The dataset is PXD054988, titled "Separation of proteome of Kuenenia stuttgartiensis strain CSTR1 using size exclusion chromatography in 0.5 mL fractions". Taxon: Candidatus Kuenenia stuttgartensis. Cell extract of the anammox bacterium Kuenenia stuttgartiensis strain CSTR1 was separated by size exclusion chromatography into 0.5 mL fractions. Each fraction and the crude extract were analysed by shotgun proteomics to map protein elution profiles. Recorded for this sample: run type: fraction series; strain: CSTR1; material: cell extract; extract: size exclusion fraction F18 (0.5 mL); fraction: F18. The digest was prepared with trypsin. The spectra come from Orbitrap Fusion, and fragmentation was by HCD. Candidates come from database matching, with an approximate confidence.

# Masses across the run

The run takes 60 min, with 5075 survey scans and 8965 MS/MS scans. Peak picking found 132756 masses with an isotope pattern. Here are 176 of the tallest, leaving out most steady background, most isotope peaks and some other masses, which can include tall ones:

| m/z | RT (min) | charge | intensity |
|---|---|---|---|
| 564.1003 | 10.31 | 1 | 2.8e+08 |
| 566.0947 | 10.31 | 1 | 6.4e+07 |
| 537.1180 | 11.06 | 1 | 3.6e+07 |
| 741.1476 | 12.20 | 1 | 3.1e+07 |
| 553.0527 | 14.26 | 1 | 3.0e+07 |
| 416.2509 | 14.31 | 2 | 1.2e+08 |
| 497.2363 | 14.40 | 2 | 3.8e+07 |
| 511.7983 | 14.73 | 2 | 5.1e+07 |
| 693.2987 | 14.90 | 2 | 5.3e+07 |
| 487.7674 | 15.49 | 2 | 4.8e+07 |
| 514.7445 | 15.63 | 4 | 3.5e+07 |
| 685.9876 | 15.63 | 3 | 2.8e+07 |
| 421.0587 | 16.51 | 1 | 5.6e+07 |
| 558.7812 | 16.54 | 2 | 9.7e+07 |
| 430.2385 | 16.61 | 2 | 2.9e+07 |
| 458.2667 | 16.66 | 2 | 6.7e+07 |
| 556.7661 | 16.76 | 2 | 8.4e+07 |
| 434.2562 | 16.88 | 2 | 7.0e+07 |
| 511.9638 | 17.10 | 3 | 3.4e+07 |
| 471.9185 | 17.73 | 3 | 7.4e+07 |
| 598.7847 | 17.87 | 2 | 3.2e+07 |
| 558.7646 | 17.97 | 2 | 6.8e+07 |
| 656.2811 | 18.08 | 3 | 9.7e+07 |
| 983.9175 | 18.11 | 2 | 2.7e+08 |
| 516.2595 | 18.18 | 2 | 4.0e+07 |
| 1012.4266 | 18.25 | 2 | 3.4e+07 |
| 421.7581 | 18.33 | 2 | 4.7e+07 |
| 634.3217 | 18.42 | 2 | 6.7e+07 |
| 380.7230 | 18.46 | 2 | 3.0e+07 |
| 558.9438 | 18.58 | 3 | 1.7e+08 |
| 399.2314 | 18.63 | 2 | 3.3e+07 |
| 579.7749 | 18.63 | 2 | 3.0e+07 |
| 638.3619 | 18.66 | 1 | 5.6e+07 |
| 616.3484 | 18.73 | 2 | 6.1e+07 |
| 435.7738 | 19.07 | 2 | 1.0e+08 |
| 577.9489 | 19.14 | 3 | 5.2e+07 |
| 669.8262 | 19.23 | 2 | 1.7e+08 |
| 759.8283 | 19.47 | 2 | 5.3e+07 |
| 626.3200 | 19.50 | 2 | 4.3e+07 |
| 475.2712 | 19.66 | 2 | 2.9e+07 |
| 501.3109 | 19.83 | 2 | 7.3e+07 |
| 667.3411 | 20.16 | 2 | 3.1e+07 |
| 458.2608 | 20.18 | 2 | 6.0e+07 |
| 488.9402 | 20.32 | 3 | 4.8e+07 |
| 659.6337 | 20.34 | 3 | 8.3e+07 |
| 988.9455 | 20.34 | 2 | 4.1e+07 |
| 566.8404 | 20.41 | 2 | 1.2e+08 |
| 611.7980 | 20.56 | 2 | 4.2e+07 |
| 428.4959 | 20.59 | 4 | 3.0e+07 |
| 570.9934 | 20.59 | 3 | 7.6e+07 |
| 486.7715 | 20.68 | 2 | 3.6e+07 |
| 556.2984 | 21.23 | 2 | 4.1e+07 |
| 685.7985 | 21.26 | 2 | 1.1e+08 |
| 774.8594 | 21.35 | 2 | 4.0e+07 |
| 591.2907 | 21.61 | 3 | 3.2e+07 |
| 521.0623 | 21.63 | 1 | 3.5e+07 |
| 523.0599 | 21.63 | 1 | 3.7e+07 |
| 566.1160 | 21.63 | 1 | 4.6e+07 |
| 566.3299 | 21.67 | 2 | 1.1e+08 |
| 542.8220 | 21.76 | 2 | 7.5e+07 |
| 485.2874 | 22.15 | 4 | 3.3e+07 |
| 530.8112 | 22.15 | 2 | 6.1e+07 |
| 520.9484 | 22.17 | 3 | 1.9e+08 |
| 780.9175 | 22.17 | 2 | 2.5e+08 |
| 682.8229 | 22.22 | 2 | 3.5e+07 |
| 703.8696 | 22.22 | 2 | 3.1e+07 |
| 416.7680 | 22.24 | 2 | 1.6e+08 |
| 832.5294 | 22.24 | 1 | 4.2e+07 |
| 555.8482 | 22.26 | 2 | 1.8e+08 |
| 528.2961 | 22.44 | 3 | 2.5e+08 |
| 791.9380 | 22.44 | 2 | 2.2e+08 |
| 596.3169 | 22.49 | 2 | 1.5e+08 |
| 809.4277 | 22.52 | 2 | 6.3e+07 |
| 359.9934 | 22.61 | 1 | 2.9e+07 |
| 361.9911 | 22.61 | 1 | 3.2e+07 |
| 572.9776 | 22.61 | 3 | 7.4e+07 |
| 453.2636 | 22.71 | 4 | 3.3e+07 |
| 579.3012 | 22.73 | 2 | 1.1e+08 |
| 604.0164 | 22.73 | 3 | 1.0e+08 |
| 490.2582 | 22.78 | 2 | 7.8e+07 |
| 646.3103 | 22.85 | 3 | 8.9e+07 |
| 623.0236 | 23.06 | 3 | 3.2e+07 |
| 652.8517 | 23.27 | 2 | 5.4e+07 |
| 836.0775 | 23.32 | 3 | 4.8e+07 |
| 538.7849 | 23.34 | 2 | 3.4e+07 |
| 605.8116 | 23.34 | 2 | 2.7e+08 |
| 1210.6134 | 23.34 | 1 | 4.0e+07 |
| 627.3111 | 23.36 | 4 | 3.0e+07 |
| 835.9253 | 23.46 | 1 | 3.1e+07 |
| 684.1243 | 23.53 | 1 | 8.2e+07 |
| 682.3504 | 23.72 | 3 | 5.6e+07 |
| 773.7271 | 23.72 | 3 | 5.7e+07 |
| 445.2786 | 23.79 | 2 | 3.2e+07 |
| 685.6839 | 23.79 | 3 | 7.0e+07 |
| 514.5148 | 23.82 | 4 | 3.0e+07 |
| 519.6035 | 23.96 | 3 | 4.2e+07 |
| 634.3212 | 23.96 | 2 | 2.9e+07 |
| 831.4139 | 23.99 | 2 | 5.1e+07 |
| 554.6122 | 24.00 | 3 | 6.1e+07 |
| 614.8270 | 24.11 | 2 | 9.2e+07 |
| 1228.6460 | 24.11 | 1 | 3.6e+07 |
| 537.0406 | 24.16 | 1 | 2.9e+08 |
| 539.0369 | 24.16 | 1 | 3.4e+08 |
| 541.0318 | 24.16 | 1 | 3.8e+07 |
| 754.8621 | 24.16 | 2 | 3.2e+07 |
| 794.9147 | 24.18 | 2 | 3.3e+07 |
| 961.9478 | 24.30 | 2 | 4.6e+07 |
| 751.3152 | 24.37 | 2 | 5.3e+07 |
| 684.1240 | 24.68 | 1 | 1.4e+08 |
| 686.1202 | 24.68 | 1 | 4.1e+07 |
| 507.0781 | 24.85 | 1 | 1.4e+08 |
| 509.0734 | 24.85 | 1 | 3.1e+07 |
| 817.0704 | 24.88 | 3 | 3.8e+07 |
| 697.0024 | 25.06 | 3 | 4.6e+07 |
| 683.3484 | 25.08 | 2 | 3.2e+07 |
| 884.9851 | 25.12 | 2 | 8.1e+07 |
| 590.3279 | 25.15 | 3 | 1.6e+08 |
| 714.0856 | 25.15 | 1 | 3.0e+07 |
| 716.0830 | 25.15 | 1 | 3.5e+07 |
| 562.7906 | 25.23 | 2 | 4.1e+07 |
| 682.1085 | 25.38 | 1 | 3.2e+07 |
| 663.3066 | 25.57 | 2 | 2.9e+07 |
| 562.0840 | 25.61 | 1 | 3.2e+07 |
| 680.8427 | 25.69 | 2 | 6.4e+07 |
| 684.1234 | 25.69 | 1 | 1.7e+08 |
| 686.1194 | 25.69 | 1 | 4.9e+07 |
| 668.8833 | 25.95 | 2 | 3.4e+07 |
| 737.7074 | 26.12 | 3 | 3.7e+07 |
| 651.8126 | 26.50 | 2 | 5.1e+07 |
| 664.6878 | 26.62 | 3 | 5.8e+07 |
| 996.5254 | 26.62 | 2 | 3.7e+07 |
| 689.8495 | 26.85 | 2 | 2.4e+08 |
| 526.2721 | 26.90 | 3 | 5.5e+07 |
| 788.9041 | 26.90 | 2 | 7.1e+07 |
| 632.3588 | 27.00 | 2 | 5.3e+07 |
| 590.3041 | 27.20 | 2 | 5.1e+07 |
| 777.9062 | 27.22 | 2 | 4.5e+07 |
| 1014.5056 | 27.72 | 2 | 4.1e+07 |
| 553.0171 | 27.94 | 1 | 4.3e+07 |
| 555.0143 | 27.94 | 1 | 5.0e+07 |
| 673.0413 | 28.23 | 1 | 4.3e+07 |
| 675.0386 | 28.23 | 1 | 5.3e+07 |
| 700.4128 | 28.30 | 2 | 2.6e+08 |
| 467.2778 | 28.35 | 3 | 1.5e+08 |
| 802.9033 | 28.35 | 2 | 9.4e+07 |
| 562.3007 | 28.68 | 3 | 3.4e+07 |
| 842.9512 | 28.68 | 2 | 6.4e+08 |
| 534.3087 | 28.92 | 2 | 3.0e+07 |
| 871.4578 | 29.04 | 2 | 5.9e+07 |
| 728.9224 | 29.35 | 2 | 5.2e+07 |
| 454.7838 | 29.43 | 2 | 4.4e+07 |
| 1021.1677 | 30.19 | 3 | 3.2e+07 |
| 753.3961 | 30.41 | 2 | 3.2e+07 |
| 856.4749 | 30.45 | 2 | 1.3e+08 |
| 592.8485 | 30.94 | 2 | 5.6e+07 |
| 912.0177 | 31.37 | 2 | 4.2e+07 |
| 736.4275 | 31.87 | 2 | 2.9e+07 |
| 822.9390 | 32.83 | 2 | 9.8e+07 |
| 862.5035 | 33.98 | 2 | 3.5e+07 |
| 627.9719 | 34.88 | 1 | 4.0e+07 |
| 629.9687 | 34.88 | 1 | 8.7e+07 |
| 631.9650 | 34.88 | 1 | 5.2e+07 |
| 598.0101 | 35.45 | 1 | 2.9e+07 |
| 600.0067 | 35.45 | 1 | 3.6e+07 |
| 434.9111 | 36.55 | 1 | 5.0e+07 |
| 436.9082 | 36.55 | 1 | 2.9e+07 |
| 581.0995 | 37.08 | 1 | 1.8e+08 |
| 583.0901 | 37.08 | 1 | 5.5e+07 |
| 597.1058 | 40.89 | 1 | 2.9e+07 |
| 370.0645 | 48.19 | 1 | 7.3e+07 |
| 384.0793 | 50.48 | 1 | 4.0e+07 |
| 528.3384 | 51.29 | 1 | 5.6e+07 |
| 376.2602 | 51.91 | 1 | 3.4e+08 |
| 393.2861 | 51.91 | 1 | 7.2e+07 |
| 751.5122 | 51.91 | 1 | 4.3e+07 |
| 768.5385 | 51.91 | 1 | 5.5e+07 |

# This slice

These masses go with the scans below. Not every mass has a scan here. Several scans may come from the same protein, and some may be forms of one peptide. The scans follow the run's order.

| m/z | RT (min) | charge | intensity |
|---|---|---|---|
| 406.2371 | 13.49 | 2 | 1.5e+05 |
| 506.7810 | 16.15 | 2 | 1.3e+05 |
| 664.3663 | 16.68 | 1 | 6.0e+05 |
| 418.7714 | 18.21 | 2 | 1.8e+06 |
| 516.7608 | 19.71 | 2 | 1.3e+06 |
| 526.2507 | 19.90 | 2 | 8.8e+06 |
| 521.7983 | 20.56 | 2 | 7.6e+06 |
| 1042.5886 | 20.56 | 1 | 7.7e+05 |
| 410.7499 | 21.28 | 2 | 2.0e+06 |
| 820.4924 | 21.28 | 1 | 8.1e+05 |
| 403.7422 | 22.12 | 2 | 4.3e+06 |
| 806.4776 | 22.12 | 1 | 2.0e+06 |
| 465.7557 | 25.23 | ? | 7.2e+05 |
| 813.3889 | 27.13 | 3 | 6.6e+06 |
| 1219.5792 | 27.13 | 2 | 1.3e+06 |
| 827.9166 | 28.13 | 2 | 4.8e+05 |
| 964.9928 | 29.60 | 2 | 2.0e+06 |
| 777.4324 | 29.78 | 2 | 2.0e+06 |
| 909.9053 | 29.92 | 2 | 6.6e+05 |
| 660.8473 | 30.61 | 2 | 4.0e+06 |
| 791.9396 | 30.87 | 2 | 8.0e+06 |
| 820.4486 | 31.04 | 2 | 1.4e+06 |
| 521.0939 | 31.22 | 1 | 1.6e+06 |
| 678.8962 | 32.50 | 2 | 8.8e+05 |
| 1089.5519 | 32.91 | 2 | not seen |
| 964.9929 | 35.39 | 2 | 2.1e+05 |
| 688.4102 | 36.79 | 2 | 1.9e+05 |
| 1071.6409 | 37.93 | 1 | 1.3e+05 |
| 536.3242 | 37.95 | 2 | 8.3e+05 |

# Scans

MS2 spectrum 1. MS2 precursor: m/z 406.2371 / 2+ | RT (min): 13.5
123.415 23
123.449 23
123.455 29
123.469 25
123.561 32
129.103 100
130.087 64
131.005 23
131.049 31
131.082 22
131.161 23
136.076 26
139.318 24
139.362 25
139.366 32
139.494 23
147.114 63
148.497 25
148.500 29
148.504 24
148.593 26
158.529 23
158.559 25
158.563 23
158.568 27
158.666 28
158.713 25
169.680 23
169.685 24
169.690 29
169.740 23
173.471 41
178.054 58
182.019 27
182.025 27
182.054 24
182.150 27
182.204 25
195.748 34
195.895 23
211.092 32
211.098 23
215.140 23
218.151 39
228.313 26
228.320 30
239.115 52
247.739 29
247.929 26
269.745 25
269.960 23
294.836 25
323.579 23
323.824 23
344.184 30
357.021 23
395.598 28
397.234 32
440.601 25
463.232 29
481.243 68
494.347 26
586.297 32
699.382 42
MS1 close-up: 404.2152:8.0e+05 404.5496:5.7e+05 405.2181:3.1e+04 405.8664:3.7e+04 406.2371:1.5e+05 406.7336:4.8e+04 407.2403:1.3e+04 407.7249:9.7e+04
Call: HTIEIAK
P(correct): 50%
Next best: none
From: Putative enoyl-CoA hydratase (KsCSTR_26670, Q1Q7B4, Kuenenia stuttgartiensis), if the peptide is right
Fragment matches: y1 at 147.114, y2 at 218.151, b2 at 239.115, b4 at 481.243, y1-H2O at 129.103, y1-NH3 at 130.087, b4-H2O at 463.232, prec-H2O++ at 397.234

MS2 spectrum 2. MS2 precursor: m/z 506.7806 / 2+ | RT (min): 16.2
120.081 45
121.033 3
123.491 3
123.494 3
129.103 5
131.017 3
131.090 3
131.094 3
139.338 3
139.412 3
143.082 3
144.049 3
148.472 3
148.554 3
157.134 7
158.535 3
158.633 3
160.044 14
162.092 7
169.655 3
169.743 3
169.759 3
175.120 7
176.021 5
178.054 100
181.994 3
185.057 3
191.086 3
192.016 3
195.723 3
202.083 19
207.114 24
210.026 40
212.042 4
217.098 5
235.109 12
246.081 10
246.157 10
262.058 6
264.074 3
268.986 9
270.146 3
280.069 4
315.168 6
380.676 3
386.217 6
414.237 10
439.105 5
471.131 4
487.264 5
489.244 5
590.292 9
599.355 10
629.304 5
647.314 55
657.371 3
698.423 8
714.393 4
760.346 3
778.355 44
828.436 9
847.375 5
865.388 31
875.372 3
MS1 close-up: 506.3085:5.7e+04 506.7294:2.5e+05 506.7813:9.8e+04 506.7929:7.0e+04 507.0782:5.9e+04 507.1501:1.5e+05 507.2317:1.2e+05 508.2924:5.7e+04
Call: AINGGLTPGGR
P(correct): 90%
Next best: none
From: NADP-dependent isopropanol dehydrogenase (adh, Q1Q2Z1, Kuenenia stuttgartiensis)
Fragment matches: y1 at 175.120, y4 at 386.217, y5 at 487.264, y7 at 657.371, y8 at 714.393, y9 at 828.436, a2 at 157.134
Likely also present: FSMGTNEAR (2+, m/z 506.73): b2 at 235.109, y2 at 246.157, y4 at 489.244, y5 at 590.292, y6 at 647.314, y7 at 778.355, y8 at 865.388

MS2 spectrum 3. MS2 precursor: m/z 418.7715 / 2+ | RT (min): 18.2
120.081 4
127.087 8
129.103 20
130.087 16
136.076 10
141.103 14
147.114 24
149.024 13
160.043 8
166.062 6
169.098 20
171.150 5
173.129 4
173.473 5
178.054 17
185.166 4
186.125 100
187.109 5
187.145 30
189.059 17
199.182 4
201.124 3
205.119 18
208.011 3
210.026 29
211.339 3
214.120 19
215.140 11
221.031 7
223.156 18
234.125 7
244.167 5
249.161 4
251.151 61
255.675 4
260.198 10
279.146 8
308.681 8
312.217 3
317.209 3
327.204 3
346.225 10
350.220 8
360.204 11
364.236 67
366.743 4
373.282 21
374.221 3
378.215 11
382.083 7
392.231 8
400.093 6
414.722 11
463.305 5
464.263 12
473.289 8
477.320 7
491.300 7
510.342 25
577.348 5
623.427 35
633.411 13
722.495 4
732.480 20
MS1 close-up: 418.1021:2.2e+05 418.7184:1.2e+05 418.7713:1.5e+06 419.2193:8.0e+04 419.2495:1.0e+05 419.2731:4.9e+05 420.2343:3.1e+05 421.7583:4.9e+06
Call: NVIHIIK
P(correct): 98%
Next best: none
From: PPC domain-containing protein (KsCSTR_41640, Q1PXL8, Kuenenia stuttgartiensis)
Fragment matches: y1 at 147.114, y2 at 260.198, y3 at 373.282, y4 at 510.342, y4++ at 255.675, y5 at 623.427, y5++ at 312.217, y6 at 722.495, b2 at 214.120, b3 at 327.204, b4 at 464.263, b5 at 577.348, y1-H2O at 129.103, y1-NH3 at 130.087, a2 at 186.125, int(VIH) at 350.220, int(IHI) at 364.236, int(VIHI) at 463.305, int(IHII) at 477.320

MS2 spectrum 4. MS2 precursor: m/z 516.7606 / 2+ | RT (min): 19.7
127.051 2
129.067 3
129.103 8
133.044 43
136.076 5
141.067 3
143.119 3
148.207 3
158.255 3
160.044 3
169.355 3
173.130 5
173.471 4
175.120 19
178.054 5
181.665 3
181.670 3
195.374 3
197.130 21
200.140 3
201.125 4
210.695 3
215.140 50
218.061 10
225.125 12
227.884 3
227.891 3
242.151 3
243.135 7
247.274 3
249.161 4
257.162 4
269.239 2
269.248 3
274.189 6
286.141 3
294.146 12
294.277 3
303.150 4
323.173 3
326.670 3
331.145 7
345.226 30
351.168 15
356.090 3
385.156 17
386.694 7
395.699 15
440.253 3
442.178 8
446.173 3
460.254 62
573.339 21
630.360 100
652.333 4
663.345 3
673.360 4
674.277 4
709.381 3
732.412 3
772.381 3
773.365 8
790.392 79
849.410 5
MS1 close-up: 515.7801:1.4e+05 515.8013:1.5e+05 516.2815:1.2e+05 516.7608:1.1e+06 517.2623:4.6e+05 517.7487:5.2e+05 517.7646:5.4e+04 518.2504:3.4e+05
Call: ELC(+57.02)GIDAVR
P(correct): 99%
Next best: none
From: PPC domain-containing protein (KsCSTR_41640, Q1PXL8, Kuenenia stuttgartiensis)
Fragment matches: y1 at 175.120, y2 at 274.189, y3 at 345.226, y4 at 460.254, y5 at 573.339, y6 at 630.360, y7 at 790.392, y7++ at 395.699, b2 at 243.135, y2-NH3 at 257.162, y7-H2O at 772.381, y7-NH3 at 773.365, y7-H2O++ at 386.694, b2-H2O at 225.125, b3-H2O at 385.156, b4-H2O at 442.178, a2 at 215.140, int(C(+57.02)G) at 218.061, int(GID) at 286.141, int(LC(+57.02)G) at 331.145, int(C(+57.02)GID) at 446.173, immonium C(cam) at 133.044

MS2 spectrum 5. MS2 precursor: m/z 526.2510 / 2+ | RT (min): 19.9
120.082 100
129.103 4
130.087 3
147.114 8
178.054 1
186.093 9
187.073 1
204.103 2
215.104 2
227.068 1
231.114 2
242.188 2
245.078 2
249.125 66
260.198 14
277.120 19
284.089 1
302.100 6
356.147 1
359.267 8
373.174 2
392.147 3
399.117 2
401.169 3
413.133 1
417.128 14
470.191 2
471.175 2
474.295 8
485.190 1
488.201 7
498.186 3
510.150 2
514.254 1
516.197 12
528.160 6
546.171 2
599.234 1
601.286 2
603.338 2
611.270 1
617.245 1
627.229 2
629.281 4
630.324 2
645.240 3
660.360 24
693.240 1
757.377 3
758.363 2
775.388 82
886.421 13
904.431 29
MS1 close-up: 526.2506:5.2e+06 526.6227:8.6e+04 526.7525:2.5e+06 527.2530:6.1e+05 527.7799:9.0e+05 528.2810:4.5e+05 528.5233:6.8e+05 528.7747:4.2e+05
Call: FEDGEDVLK
P(correct): 99%
Next best: none
From: PPC domain-containing protein (KsCSTR_41640, Q1PXL8, Kuenenia stuttgartiensis)
Fragment matches: y1 at 147.114, y2 at 260.198, y3 at 359.267, y4 at 474.295, y5 at 603.338, y6 at 660.360, y7 at 775.388, y8 at 904.431, b2 at 277.120, b3 at 392.147, b6 at 693.240, y1-H2O at 129.103, y1-NH3 at 130.087, y2-H2O at 242.188, y7-H2O at 757.377, y7-NH3 at 758.363, y8-H2O at 886.421, a2 at 249.125, int(GE) at 187.073, int(DV) at 215.104, int(ED-H2O) at 227.068, int(ED) at 245.078, int(EDG-H2O) at 284.089, int(EDG) at 302.100, int(GEDV) at 401.169, int(DGED) at 417.128, immonium F at 120.082

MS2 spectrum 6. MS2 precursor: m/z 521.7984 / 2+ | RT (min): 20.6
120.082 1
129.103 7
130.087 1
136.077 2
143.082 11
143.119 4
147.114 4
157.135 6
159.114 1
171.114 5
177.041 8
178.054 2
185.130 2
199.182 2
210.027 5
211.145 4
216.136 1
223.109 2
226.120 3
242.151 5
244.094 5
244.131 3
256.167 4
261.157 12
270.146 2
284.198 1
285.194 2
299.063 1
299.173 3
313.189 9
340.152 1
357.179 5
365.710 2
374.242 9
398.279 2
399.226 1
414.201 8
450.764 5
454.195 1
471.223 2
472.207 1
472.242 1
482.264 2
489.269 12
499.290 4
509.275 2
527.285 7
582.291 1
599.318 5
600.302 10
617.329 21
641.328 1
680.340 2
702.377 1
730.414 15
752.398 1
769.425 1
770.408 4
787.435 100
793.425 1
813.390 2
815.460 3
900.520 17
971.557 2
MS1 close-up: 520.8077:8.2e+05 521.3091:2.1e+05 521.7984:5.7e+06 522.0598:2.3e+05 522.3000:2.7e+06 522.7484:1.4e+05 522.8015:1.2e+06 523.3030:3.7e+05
Call: AAIGIQDLNK
P(correct): 99%
Next best: none
From: RidA family protein (KsCSTR_11150, Q1PYJ8, Kuenenia stuttgartiensis)
Fragment matches: y1 at 147.114, y2 at 261.157, y3 at 374.242, y4 at 489.269, y5 at 617.329, y6 at 730.414, y6++ at 365.710, y7 at 787.435, y8 at 900.520, y8++ at 450.764, y9 at 971.557, b2 at 143.082, b3 at 256.167, b4 at 313.189, y1-H2O at 129.103, y1-NH3 at 130.087, y2-NH3 at 244.131, y4-NH3 at 472.242, y5-H2O at 599.318, y5-NH3 at 600.302, y7-H2O at 769.425, y7-NH3 at 770.408, a4 at 285.194, int(IG-CO) at 143.119, int(AI-CO) at 157.135, int(IG) at 171.114, int(AI) at 185.130, int(IQ) at 242.151, int(QD) at 244.094, int(IGI) at 284.198, int(GIQ) at 299.173, int(IQD) at 357.179, int(GIQD) at 414.201, int(QDLN) at 471.223

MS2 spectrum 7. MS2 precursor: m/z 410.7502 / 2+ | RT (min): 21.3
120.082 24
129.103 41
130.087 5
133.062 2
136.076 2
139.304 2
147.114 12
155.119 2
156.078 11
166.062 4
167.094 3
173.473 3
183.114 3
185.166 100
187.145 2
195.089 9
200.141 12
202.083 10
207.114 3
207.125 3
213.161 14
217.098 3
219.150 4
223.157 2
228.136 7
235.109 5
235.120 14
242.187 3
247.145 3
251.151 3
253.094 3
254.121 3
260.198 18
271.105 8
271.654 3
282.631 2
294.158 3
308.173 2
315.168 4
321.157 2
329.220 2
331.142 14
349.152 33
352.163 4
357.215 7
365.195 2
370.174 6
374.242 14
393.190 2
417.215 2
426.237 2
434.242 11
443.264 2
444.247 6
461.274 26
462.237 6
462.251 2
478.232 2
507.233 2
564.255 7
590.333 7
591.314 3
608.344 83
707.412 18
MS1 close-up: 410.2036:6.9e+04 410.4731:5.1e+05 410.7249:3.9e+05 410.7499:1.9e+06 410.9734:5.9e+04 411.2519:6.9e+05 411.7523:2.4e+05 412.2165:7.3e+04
Call: LVFSNLK
P(correct): 99%
Next best: none
From: RidA family protein (KsCSTR_11150, Q1PYJ8, Kuenenia stuttgartiensis)
Fragment matches: y1 at 147.114, y2 at 260.198, y3 at 374.242, y4 at 461.274, y5 at 608.344, y6 at 707.412, b2 at 213.161, y1-H2O at 129.103, y1-NH3 at 130.087, y2-H2O at 242.187, y3-NH3 at 357.215, y4-H2O at 443.264, y4-NH3 at 444.247, y5-H2O at 590.333, y5-NH3 at 591.314, a2 at 185.166, int(NL-CO) at 200.141, int(SN) at 202.083, int(FS-CO) at 207.114, int(FS-H2O) at 217.098, int(VF-CO) at 219.150, int(NL) at 228.136, int(FS) at 235.109, int(VF) at 247.145, int(SNL) at 315.168, int(FSN-H2O) at 331.142, int(FSN) at 349.152, int(FSNL) at 462.237, immonium F at 120.082

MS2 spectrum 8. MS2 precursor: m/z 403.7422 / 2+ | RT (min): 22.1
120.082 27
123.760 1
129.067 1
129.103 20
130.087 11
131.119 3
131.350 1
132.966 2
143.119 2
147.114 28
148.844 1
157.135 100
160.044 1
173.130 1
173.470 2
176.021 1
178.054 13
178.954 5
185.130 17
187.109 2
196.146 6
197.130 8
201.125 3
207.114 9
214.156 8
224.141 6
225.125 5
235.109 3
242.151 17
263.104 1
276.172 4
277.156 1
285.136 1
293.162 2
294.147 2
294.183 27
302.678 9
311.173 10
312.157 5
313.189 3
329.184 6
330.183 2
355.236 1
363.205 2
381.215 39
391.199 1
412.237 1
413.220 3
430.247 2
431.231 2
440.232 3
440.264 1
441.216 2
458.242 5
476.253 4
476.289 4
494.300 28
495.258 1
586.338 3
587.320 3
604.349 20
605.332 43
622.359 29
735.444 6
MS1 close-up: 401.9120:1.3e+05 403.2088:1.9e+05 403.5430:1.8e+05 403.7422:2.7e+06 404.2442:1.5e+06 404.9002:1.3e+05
Call: ALQLSFK
P(correct): 99%
Next best: none
From: RidA family protein (KsCSTR_11150, Q1PYJ8, Kuenenia stuttgartiensis)
Fragment matches: y1 at 147.114, y2 at 294.183, y3 at 381.215, y4 at 494.300, y5 at 622.359, y6 at 735.444, b2 at 185.130, b3 at 313.189, y1-H2O at 129.103, y1-NH3 at 130.087, y2-H2O at 276.172, y2-NH3 at 277.156, y3-H2O at 363.205, y4-H2O at 476.289, y5-H2O at 604.349, y5-NH3 at 605.332, y5-H2O++ at 302.678, a2 at 157.135, int(LS-CO) at 173.130, int(LS) at 201.125, int(SF-CO) at 207.114, int(LQ-CO) at 214.156, int(SF) at 235.109, int(LQ) at 242.151, int(QLS-H2O) at 311.173, int(QLS) at 329.184, int(LQL) at 355.236, int(QLSF) at 476.253, immonium F at 120.082

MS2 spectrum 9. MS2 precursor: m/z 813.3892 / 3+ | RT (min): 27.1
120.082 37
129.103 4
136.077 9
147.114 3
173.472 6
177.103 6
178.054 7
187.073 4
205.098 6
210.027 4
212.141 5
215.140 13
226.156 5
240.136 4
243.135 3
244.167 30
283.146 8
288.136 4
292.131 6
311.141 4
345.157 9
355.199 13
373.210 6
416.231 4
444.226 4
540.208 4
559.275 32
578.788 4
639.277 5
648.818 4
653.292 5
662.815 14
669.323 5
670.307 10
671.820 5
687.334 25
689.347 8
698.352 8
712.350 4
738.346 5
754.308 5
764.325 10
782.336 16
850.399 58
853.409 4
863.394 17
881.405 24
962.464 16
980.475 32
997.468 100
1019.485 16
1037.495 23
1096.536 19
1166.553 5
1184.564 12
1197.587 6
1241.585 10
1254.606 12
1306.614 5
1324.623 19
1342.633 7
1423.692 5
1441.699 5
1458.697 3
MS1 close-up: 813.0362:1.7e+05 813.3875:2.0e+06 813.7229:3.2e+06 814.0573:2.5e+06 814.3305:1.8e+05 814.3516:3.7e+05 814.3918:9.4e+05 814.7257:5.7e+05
Call: ELGESHEVVGFGTVFYQGEEPK
P(correct): 99%
Next best: none
From: PPC domain-containing protein (KsCSTR_41640, Q1PXL8, Kuenenia stuttgartiensis)
Fragment matches: y1 at 147.114, y2 at 244.167, y3 at 373.210, y5 at 559.275, y6 at 687.334, y7 at 850.399, y8 at 997.468, y9 at 1096.536, y10 at 1197.587, y11 at 1254.606, y13 at 1458.697, b2 at 243.135, b6 at 653.292, b7 at 782.336, b8 at 881.405, b9 at 980.475, b10 at 1037.495, b11 at 1184.564, b12 at 1241.585, b13 at 1342.633, b13++ at 671.820, b14 at 1441.699, y1-H2O at 129.103, y2-H2O at 226.156, y3-H2O at 355.199, y6-H2O at 669.323, y6-NH3 at 670.307, b7-H2O at 764.325, b8-H2O at 863.394, b9-H2O at 962.464, b10-H2O at 1019.485, b11-H2O at 1166.553, b13-H2O at 1324.623, b13-H2O++ at 662.815, b14-H2O at 1423.692, b14-H2O++ at 712.350, a2 at 215.140, a8 at 853.409, int(GF-CO) at 177.103, int(GE) at 187.073, int(GF) at 205.098, int(FY-CO) at 283.146, int(YQ) at 292.131, int(FY) at 311.141, immonium F at 120.082, immonium Y at 136.077

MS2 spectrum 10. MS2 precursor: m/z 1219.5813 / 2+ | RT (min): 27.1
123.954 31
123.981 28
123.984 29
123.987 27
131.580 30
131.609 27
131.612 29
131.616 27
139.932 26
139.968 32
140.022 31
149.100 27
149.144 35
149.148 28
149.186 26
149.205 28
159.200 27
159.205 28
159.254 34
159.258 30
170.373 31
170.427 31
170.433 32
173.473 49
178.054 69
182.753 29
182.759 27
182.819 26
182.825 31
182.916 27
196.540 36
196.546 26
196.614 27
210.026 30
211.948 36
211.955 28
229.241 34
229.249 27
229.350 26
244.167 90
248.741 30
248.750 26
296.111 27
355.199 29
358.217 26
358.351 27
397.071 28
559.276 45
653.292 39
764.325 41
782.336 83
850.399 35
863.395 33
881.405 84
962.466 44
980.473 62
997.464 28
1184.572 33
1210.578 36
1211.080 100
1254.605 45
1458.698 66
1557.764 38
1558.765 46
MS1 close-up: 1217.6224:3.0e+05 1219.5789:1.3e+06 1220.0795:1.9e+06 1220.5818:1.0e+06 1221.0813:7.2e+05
The same neutral mass as scan 9, at another charge and at about the same time. Shared peaks include scan 9's b9, b11, y2, y5, y7, y8, y11 and y13.
Call: ELGESHEVVGFGTVFYQGEEPK
P(correct): 90%
Next best: none
From: PPC domain-containing protein (KsCSTR_41640, Q1PXL8, Kuenenia stuttgartiensis)
Fragment matches: y2 at 244.167, y5 at 559.276, y7 at 850.399, y8 at 997.464, y11 at 1254.605, y13 at 1458.698, y14 at 1557.764, b6 at 653.292, b7 at 782.336, b8 at 881.405, b9 at 980.473, b11 at 1184.572, y3-H2O at 355.199, b7-H2O at 764.325, b8-H2O at 863.395, b9-H2O at 962.466, prec-H2O++ at 1210.578, prec-NH3++ at 1211.080, y14 isotope at 1558.765

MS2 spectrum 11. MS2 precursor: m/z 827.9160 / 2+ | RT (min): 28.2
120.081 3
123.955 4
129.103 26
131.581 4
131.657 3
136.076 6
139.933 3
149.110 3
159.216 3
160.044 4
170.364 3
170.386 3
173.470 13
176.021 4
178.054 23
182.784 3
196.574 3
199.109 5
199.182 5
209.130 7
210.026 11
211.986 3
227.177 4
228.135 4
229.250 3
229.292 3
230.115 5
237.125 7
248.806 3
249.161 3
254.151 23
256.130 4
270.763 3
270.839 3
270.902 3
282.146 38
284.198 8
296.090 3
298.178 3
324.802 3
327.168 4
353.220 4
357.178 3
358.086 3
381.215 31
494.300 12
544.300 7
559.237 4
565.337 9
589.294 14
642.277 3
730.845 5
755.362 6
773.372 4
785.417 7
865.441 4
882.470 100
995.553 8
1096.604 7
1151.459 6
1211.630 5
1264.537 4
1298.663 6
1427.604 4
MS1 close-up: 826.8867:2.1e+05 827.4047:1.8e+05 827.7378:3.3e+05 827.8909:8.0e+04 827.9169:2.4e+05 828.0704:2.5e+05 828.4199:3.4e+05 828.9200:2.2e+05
Call: VGAESDTLPPVPMWR
P(correct): 99%
Next best: none
From: PPC domain-containing protein (KsCSTR_41640, Q1PXL8, Kuenenia stuttgartiensis)
Fragment matches: y4 at 589.294, y6 at 785.417, y7 at 882.470, y8 at 995.553, y9 at 1096.604, y10 at 1211.630, y11 at 1298.663, b3 at 228.135, b4 at 357.178, b6 at 559.237, b8 at 773.372, y7-NH3 at 865.441, b7-H2O at 642.277, b8-H2O at 755.362, a2 at 129.103

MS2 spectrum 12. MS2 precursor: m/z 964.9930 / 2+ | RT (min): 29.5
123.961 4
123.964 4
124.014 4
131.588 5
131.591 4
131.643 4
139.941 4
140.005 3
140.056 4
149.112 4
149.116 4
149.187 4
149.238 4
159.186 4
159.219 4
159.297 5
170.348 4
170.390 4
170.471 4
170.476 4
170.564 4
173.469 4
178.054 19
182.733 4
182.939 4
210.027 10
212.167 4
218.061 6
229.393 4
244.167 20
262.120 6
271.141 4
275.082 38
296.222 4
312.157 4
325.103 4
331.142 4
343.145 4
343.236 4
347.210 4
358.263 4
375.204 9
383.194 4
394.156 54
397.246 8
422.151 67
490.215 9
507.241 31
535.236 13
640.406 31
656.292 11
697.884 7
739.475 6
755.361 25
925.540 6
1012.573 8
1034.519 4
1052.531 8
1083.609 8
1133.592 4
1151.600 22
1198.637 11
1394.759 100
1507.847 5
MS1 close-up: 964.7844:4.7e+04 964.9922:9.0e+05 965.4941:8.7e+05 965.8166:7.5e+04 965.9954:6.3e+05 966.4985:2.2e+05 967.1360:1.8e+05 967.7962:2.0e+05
Call: C(+57.02)GGFIPVDASGEVPSLVPK
P(correct): 99%
Next best: none
From: RidA family protein (KsCSTR_11150, Q1PYJ8, Kuenenia stuttgartiensis)
Fragment matches: y2 at 244.167, y3 at 343.236, y6 at 640.406, y7 at 739.475, y9 at 925.540, y10 at 1012.573, y11 at 1083.609, y12 at 1198.637, y14 at 1394.759, y14++ at 697.884, y15 at 1507.847, b2 at 218.061, b3 at 275.082, b4 at 422.151, b5 at 535.236, a4 at 394.156, a5 at 507.241, int(GGF) at 262.120, int(PVD) at 312.157, int(GGFI) at 375.204, int(PVDA) at 383.194, int(VPSL) at 397.246

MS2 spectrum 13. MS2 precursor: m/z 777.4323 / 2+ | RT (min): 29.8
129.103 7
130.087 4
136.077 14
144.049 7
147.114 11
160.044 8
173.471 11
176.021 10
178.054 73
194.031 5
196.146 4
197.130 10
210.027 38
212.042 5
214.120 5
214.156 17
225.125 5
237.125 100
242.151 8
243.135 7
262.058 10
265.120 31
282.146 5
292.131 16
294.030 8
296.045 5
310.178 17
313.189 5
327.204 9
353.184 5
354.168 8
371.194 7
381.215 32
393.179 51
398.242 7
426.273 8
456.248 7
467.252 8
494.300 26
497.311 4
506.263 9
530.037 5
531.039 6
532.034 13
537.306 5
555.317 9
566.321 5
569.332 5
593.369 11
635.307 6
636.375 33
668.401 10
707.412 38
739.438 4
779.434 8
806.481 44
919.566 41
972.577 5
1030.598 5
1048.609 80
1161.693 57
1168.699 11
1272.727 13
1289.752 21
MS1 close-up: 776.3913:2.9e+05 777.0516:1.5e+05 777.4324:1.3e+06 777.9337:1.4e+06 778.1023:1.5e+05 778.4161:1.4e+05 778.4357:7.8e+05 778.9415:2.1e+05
Call: TYQIELVNVIAYK
P(correct): 99%
Next best: none
From: RidA family protein (KsCSTR_11150, Q1PYJ8, Kuenenia stuttgartiensis)
Fragment matches: y1 at 147.114, y2 at 310.178, y3 at 381.215, y4 at 494.300, y5 at 593.369, y6 at 707.412, y7 at 806.481, y8 at 919.566, y9 at 1048.609, y10 at 1161.693, y11 at 1289.752, b2 at 265.120, b3 at 393.179, b4 at 506.263, b5 at 635.307, y1-H2O at 129.103, y1-NH3 at 130.087, y9-H2O at 1030.598, y11-NH3 at 1272.727, y11-H2O++ at 636.375, a2 at 237.125, int(VN) at 214.120, int(QI-CO) at 214.156, int(IE-H2O) at 225.125, int(QI) at 242.151, int(IE) at 243.135, int(YQ) at 292.131, int(VNV) at 313.189, int(LVN) at 327.204, int(QIE-H2O) at 353.184, int(QIE) at 371.194, int(NVIA) at 398.242, int(LVNV) at 426.273, int(ELVN) at 456.248, immonium Y at 136.077

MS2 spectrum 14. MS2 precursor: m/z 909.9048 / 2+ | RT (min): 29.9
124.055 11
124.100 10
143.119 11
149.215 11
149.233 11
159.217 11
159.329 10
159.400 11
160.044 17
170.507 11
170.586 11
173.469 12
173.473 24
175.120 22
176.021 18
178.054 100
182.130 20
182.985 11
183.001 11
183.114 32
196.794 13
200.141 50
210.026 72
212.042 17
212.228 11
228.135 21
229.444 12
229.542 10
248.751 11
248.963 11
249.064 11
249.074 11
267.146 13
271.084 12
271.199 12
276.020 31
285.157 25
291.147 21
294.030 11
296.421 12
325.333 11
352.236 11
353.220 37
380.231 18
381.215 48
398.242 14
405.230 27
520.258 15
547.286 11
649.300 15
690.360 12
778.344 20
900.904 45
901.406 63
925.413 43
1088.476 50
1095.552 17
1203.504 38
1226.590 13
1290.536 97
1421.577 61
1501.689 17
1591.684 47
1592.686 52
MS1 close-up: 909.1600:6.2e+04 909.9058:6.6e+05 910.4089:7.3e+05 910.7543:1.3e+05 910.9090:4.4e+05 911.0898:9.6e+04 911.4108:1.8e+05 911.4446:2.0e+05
Call: QVGLMSDYFEEDMVR
P(correct): 99%
Next best: none
From: RidA family protein (KsCSTR_11150, Q1PYJ8, Kuenenia stuttgartiensis)
Fragment matches: y1 at 175.120, y3 at 405.230, y4 at 520.258, y5 at 649.300, y6 at 778.344, y7 at 925.413, y8 at 1088.476, y9 at 1203.504, y10 at 1290.536, y11 at 1421.577, y13 at 1591.684, b2 at 228.135, b3 at 285.157, b4 at 398.242, b3-H2O at 267.146, b4-H2O at 380.231, b4-NH3 at 381.215, a2 at 200.141, prec-H2O++ at 900.904, prec-H2O++ isotope at 901.406, y13 isotope at 1592.686

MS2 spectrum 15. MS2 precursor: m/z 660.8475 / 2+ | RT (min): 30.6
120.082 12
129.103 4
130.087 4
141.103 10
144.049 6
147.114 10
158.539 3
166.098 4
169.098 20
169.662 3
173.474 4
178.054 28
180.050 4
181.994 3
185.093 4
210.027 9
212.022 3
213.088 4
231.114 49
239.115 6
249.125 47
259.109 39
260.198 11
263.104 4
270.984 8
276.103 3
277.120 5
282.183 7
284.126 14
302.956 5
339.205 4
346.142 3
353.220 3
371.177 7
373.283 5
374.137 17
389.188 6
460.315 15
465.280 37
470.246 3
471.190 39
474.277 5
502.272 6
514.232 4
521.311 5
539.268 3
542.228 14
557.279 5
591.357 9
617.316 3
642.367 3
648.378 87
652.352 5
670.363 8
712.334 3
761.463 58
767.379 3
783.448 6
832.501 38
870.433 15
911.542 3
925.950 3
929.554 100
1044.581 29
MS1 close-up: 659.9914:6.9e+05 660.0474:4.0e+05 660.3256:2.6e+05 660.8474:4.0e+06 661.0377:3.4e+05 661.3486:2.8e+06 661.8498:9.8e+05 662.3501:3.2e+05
Call: EFDPALGMSLLK
P(correct): 99%
Next best: none
From: PPC domain-containing protein (KsCSTR_41640, Q1PXL8, Kuenenia stuttgartiensis)
Fragment matches: y1 at 147.114, y2 at 260.198, y3 at 373.283, y4 at 460.315, y5 at 591.357, y6 at 648.378, y7 at 761.463, y8 at 832.501, y9 at 929.554, y9++ at 465.280, y10 at 1044.581, b2 at 277.120, y1-H2O at 129.103, y1-NH3 at 130.087, y9-H2O at 911.542, b2-H2O at 259.109, b3-H2O at 374.137, b4-H2O at 471.190, b5-H2O at 542.228, b7-H2O at 712.334, a2 at 249.125, int(PA-CO) at 141.103, int(PA) at 169.098, int(DP-CO) at 185.093, int(DP) at 213.088, int(FD) at 263.104, int(GMS) at 276.103, int(PAL) at 282.183, int(DPA) at 284.126, int(PALG) at 339.205, int(LGMS) at 389.188, int(PALGM) at 470.246, int(PALGMS) at 557.279, immonium F at 120.082

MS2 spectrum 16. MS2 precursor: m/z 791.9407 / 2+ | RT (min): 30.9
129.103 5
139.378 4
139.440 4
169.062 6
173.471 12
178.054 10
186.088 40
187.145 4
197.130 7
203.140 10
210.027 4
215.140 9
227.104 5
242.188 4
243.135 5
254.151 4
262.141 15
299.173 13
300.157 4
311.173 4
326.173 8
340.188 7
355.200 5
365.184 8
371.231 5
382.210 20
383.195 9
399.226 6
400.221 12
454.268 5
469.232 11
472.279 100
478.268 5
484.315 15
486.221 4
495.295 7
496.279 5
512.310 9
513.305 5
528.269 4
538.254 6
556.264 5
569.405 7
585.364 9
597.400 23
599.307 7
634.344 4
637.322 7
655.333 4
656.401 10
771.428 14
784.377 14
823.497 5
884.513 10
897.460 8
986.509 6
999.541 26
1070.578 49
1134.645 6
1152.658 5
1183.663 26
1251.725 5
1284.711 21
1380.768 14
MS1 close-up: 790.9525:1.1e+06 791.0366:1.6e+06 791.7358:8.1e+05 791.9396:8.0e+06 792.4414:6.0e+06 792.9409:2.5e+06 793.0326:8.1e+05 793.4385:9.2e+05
Call: ANLTLADLDALPIDK
P(correct): 99%
Next best: none
From: RidA family protein (KsCSTR_11150, Q1PYJ8, Kuenenia stuttgartiensis)
Fragment matches: y2 at 262.141, y4 at 472.279, y5 at 585.364, y6 at 656.401, y7 at 771.428, y8 at 884.513, y9 at 999.541, y10 at 1070.578, y11 at 1183.663, y12 at 1284.711, b2 at 186.088, b3 at 299.173, b4 at 400.221, b5 at 513.305, y1-H2O at 129.103, y4-H2O at 454.268, y12-NH3++ at 634.344, y13-NH3 at 1380.768, b2-NH3 at 169.062, b4-H2O at 382.210, b4-NH3 at 383.195, b5-H2O at 495.295, b5-NH3 at 496.279, int(LT-CO) at 187.145, int(LT-H2O) at 197.130, int(LT) at 215.140, int(LAD) at 300.157, int(PID) at 326.173
Likely also present: LKEIIPEIESVELA (2+, m/z 791.95): y2 at 203.140, b2 at 242.188, b3 at 371.231, b4 at 484.315, b5 at 597.400, b7 at 823.497, y9 at 986.509, b10 at 1152.658, b11 at 1251.725

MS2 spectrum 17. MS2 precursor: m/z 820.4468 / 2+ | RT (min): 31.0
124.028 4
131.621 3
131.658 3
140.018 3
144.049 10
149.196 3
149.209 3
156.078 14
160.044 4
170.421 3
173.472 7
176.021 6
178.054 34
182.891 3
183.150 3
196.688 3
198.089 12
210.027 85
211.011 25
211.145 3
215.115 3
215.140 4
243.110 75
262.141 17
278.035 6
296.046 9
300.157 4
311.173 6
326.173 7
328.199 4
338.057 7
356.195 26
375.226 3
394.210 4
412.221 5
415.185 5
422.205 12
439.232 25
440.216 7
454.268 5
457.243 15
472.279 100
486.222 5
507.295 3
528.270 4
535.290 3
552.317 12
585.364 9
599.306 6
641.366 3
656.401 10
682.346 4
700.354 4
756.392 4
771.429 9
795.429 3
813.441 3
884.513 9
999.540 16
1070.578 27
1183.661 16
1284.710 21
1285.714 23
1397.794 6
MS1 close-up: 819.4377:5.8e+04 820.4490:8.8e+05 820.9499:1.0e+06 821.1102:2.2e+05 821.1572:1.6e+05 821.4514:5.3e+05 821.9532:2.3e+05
Relative to scan 16, the neutral mass is about 57.01 Da heavier. Recurring here: that scan's y5, y6, y7, y8, y9, y10, y11 and y12. Moved by the same mass: that scan's b3 to 356.195, b4 to 457.243.
Call: (+57.02)-ANLTLADLDALPIDK
P(correct): 70%
Next best: none
From: RidA family protein (KsCSTR_11150, Q1PYJ8, Kuenenia stuttgartiensis), if the peptide is right
Fragment matches: y2 at 262.141, y3 at 375.226, y4 at 472.279, y5 at 585.364, y6 at 656.401, y7 at 771.429, y8 at 884.513, y9 at 999.540, y10 at 1070.578, y11 at 1183.661, y12 at 1284.710, y13 at 1397.794, b2 at 243.110, b3 at 356.195, b4 at 457.243, b6 at 641.366, b7 at 756.392, y4-H2O at 454.268, b4-H2O at 439.232, b4-NH3 at 440.216, b5-H2O at 552.317, a2 at 215.115, a3 at 328.199, int(LP-CO) at 183.150, int(LP) at 211.145, int(LT) at 215.140, int(LAD) at 300.157, int(PID) at 326.173, int(ADLD) at 415.185, y12 isotope at 1285.714

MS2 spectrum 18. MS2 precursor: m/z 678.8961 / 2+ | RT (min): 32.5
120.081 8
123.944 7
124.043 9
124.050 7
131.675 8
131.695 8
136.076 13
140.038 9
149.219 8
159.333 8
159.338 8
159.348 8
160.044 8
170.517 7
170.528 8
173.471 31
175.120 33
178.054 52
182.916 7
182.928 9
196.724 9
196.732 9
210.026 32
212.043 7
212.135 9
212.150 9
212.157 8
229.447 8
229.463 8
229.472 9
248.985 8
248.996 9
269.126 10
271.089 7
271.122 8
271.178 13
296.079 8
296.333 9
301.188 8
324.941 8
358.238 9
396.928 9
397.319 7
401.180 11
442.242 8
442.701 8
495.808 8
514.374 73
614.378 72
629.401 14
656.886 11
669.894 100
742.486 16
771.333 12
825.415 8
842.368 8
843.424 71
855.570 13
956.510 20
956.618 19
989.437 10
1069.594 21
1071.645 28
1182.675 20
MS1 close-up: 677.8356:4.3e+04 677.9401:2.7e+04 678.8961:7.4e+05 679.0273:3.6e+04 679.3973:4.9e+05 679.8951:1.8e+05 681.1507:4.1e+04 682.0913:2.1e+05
Call: ERDTLLDLILR
P(correct): 99%
Next best: none
From: RidA family protein (KsCSTR_11150, Q1PYJ8, Kuenenia stuttgartiensis)
Fragment matches: y1 at 175.120, y4 at 514.374, y5 at 629.401, y6 at 742.486, y7 at 855.570, y8 at 956.618, y9 at 1071.645, y10++ at 614.378, b3 at 401.180, b7 at 843.424, b8 at 956.510, b9 at 1069.594, b10 at 1182.675, y2-NH3 at 271.178, b2-NH3 at 269.126, b7-H2O at 825.415, prec-H2O++ at 669.894

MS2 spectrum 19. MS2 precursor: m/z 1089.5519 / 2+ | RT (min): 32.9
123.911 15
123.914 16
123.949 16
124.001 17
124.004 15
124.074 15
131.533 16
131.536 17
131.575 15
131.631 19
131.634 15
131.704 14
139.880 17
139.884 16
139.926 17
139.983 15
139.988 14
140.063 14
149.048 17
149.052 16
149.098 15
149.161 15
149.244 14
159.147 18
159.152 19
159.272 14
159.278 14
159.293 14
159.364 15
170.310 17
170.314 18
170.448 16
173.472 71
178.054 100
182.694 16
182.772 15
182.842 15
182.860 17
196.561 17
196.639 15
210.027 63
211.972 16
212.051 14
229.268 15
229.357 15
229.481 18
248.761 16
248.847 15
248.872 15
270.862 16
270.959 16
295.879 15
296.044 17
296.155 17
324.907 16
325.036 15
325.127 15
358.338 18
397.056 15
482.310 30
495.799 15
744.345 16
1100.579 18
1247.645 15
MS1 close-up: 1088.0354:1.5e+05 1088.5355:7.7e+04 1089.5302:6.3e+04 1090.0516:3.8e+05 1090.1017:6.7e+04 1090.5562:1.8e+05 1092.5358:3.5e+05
Call: AGGAIGNINYFGGDEFIPIPR
P(correct): 60%
Next best: none
From: NADP-dependent isopropanol dehydrogenase (adh, Q1Q2Z1, Kuenenia stuttgartiensis), if the peptide is right
Fragment matches: y4 at 482.310, y10 at 1100.579, y11 at 1247.645

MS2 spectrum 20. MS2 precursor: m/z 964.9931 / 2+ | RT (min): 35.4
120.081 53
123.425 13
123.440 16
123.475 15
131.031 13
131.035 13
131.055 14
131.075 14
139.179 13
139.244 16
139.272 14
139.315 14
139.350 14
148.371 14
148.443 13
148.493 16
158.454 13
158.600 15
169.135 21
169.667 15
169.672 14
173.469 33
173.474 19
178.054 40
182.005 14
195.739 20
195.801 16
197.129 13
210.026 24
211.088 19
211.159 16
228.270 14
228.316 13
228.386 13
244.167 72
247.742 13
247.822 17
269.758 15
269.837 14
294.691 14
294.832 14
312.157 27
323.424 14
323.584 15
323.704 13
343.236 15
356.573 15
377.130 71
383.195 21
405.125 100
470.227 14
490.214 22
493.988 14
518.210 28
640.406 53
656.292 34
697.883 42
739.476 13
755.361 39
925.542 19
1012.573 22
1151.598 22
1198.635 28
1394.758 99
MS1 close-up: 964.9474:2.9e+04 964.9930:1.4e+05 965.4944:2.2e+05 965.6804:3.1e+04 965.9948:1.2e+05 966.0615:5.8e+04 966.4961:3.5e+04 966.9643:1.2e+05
Same precursor as scan 12, but 6 min later. Shared peaks include that scan's y3, y6, y7, y9, y10, y12, y14 and y14++.
Call: C(+57.02)GGFIPVDASGEVPSLVPK
P(correct): 90%
Next best: none
From: RidA family protein (KsCSTR_11150, Q1PYJ8, Kuenenia stuttgartiensis)
Fragment matches: y2 at 244.167, y3 at 343.236, y6 at 640.406, y7 at 739.476, y9 at 925.542, y10 at 1012.573, y12 at 1198.635, y14 at 1394.758, y14++ at 697.883, int(PVD) at 312.157, int(PVDA) at 383.195, int(PVDAS) at 470.227, immonium F at 120.081

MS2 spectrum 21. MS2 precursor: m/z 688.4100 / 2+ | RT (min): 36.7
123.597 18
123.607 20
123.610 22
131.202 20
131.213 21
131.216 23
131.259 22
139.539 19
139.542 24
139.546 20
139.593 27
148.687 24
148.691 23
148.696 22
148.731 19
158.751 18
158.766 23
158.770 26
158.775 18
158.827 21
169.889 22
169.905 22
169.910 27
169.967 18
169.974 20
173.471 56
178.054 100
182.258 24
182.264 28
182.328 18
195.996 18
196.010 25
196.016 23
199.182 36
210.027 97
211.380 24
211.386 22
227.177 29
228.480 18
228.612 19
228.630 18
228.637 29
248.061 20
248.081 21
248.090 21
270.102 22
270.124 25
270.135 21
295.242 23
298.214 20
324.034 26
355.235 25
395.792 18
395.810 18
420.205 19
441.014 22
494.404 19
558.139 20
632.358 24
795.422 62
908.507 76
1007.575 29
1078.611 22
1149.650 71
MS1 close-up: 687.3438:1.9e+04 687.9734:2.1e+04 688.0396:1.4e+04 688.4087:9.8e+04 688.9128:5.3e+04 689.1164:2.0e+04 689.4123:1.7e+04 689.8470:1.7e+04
Call: ILAAVLYLVGGMR
P(correct): 99%
Next best: none
From: PPC domain-containing protein (KsCSTR_41640, Q1PXL8, Kuenenia stuttgartiensis)
Fragment matches: y4 at 420.205, y6 at 632.358, y7 at 795.422, y8 at 908.507, y9 at 1007.575, y10 at 1078.611, y11 at 1149.650, b2 at 227.177, b3 at 298.214, a2 at 199.182, int(LAAV) at 355.235

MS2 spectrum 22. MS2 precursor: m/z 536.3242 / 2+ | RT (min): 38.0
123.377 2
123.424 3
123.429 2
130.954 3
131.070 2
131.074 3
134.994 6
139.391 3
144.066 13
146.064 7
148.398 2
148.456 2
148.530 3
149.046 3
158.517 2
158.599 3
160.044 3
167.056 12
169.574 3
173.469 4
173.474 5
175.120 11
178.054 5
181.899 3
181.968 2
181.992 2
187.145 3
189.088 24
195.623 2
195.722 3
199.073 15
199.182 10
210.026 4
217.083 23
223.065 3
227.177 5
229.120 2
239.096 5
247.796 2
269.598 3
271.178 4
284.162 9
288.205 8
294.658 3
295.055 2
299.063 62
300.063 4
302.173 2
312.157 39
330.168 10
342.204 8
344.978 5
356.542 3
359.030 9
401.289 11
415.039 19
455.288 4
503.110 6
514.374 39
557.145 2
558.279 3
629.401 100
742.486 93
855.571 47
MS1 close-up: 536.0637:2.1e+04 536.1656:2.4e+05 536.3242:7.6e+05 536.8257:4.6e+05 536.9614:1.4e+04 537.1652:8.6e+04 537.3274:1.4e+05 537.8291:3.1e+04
Compared with scan 18, the neutral mass is about 285.14 Da lighter. Shared peaks include that scan's y1, y4, y5, y6 and y7. Moved by the same mass: scan 18's b7 to 558.279 (b5 here).
Call: DTLLDLILR
P(correct): 99%
Next best: none
From: RidA family protein (KsCSTR_11150, Q1PYJ8, Kuenenia stuttgartiensis)
Fragment matches: y1 at 175.120, y2 at 288.205, y3 at 401.289, y4 at 514.374, y5 at 629.401, y6 at 742.486, y7 at 855.571, b2 at 217.083, b3 at 330.168, b5 at 558.279, y2-NH3 at 271.178, b2-H2O at 199.073, b3-H2O at 312.157, a2 at 189.088, a3 at 302.173, int(LL-CO) at 199.182, int(LL) at 227.177, int(LD) at 229.120, int(LLD) at 342.204, int(LLDL) at 455.288

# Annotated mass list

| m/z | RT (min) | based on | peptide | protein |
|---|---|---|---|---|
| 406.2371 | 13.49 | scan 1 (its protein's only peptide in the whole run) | HTIEIAK (only a guess) | Putative enoyl-CoA hydratase (Q1Q7B4), if the peptide is right (rests on one peptide) |
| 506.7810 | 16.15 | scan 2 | AINGGLTPGGR | adh |
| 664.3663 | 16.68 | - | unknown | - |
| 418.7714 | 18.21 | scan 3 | NVIHIIK | PPC domain-containing protein (Q1PXL8) |
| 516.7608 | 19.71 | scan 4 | ELC(+57.02)GIDAVR | PPC domain-containing protein (Q1PXL8) |
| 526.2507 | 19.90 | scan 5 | FEDGEDVLK | PPC domain-containing protein (Q1PXL8) |
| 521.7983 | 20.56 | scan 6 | AAIGIQDLNK | RidA family protein (Q1PYJ8) |
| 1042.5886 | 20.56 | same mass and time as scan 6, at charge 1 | AAIGIQDLNK | RidA family protein (Q1PYJ8) |
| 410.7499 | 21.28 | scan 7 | LVFSNLK | RidA family protein (Q1PYJ8) |
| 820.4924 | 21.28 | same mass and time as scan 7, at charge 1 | LVFSNLK | RidA family protein (Q1PYJ8) |
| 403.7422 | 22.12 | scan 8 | ALQLSFK | RidA family protein (Q1PYJ8) |
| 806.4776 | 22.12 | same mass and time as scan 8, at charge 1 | ALQLSFK | RidA family protein (Q1PYJ8) |
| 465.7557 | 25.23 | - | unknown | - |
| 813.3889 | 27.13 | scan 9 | ELGESHEVVGFGTVFYQGEEPK | PPC domain-containing protein (Q1PXL8) |
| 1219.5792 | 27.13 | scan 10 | ELGESHEVVGFGTVFYQGEEPK | PPC domain-containing protein (Q1PXL8) |
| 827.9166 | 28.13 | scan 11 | VGAESDTLPPVPMWR | PPC domain-containing protein (Q1PXL8) |
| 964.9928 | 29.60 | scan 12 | C(+57.02)GGFIPVDASGEVPSLVPK | RidA family protein (Q1PYJ8) |
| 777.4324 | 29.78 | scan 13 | TYQIELVNVIAYK | RidA family protein (Q1PYJ8) |
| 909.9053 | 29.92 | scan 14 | QVGLMSDYFEEDMVR | RidA family protein (Q1PYJ8) |
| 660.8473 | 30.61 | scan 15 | EFDPALGMSLLK | PPC domain-containing protein (Q1PXL8) |
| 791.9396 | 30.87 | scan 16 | ANLTLADLDALPIDK | RidA family protein (Q1PYJ8) |
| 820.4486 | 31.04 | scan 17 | (+57.02)-ANLTLADLDALPIDK (uncertain) | RidA family protein (Q1PYJ8), if the peptide is right |
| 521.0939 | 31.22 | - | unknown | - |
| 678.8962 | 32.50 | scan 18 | ERDTLLDLILR | RidA family protein (Q1PYJ8) |
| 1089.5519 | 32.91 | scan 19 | AGGAIGNINYFGGDEFIPIPR (uncertain) | adh, if the peptide is right |
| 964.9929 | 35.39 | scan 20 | C(+57.02)GGFIPVDASGEVPSLVPK | RidA family protein (Q1PYJ8) |
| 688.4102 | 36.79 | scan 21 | ILAAVLYLVGGMR | PPC domain-containing protein (Q1PXL8) |
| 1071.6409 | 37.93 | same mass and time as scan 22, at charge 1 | DTLLDLILR | RidA family protein (Q1PYJ8) |
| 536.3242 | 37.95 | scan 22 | DTLLDLILR | RidA family protein (Q1PYJ8) |

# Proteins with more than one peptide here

- Scans 3, 4, 5, 9, 10, 11, 15 and 21: 7 peptides of PPC domain-containing protein (KsCSTR_41640, Q1PXL8, Kuenenia stuttgartiensis). These scans cover residues 16-31, 35-47, 53-89 and 123-143 of its 145 residues.
- Scans 6, 7, 8, 12, 13, 14, 16, 18, 20 and 22: 9 peptides of RidA family protein (KsCSTR_11150, Q1PYJ8, Kuenenia stuttgartiensis). These scans cover residues 2-34, 47-61, 72-90, 95-101 and 145-167 of its 170 residues. Scan 17 may belong here too.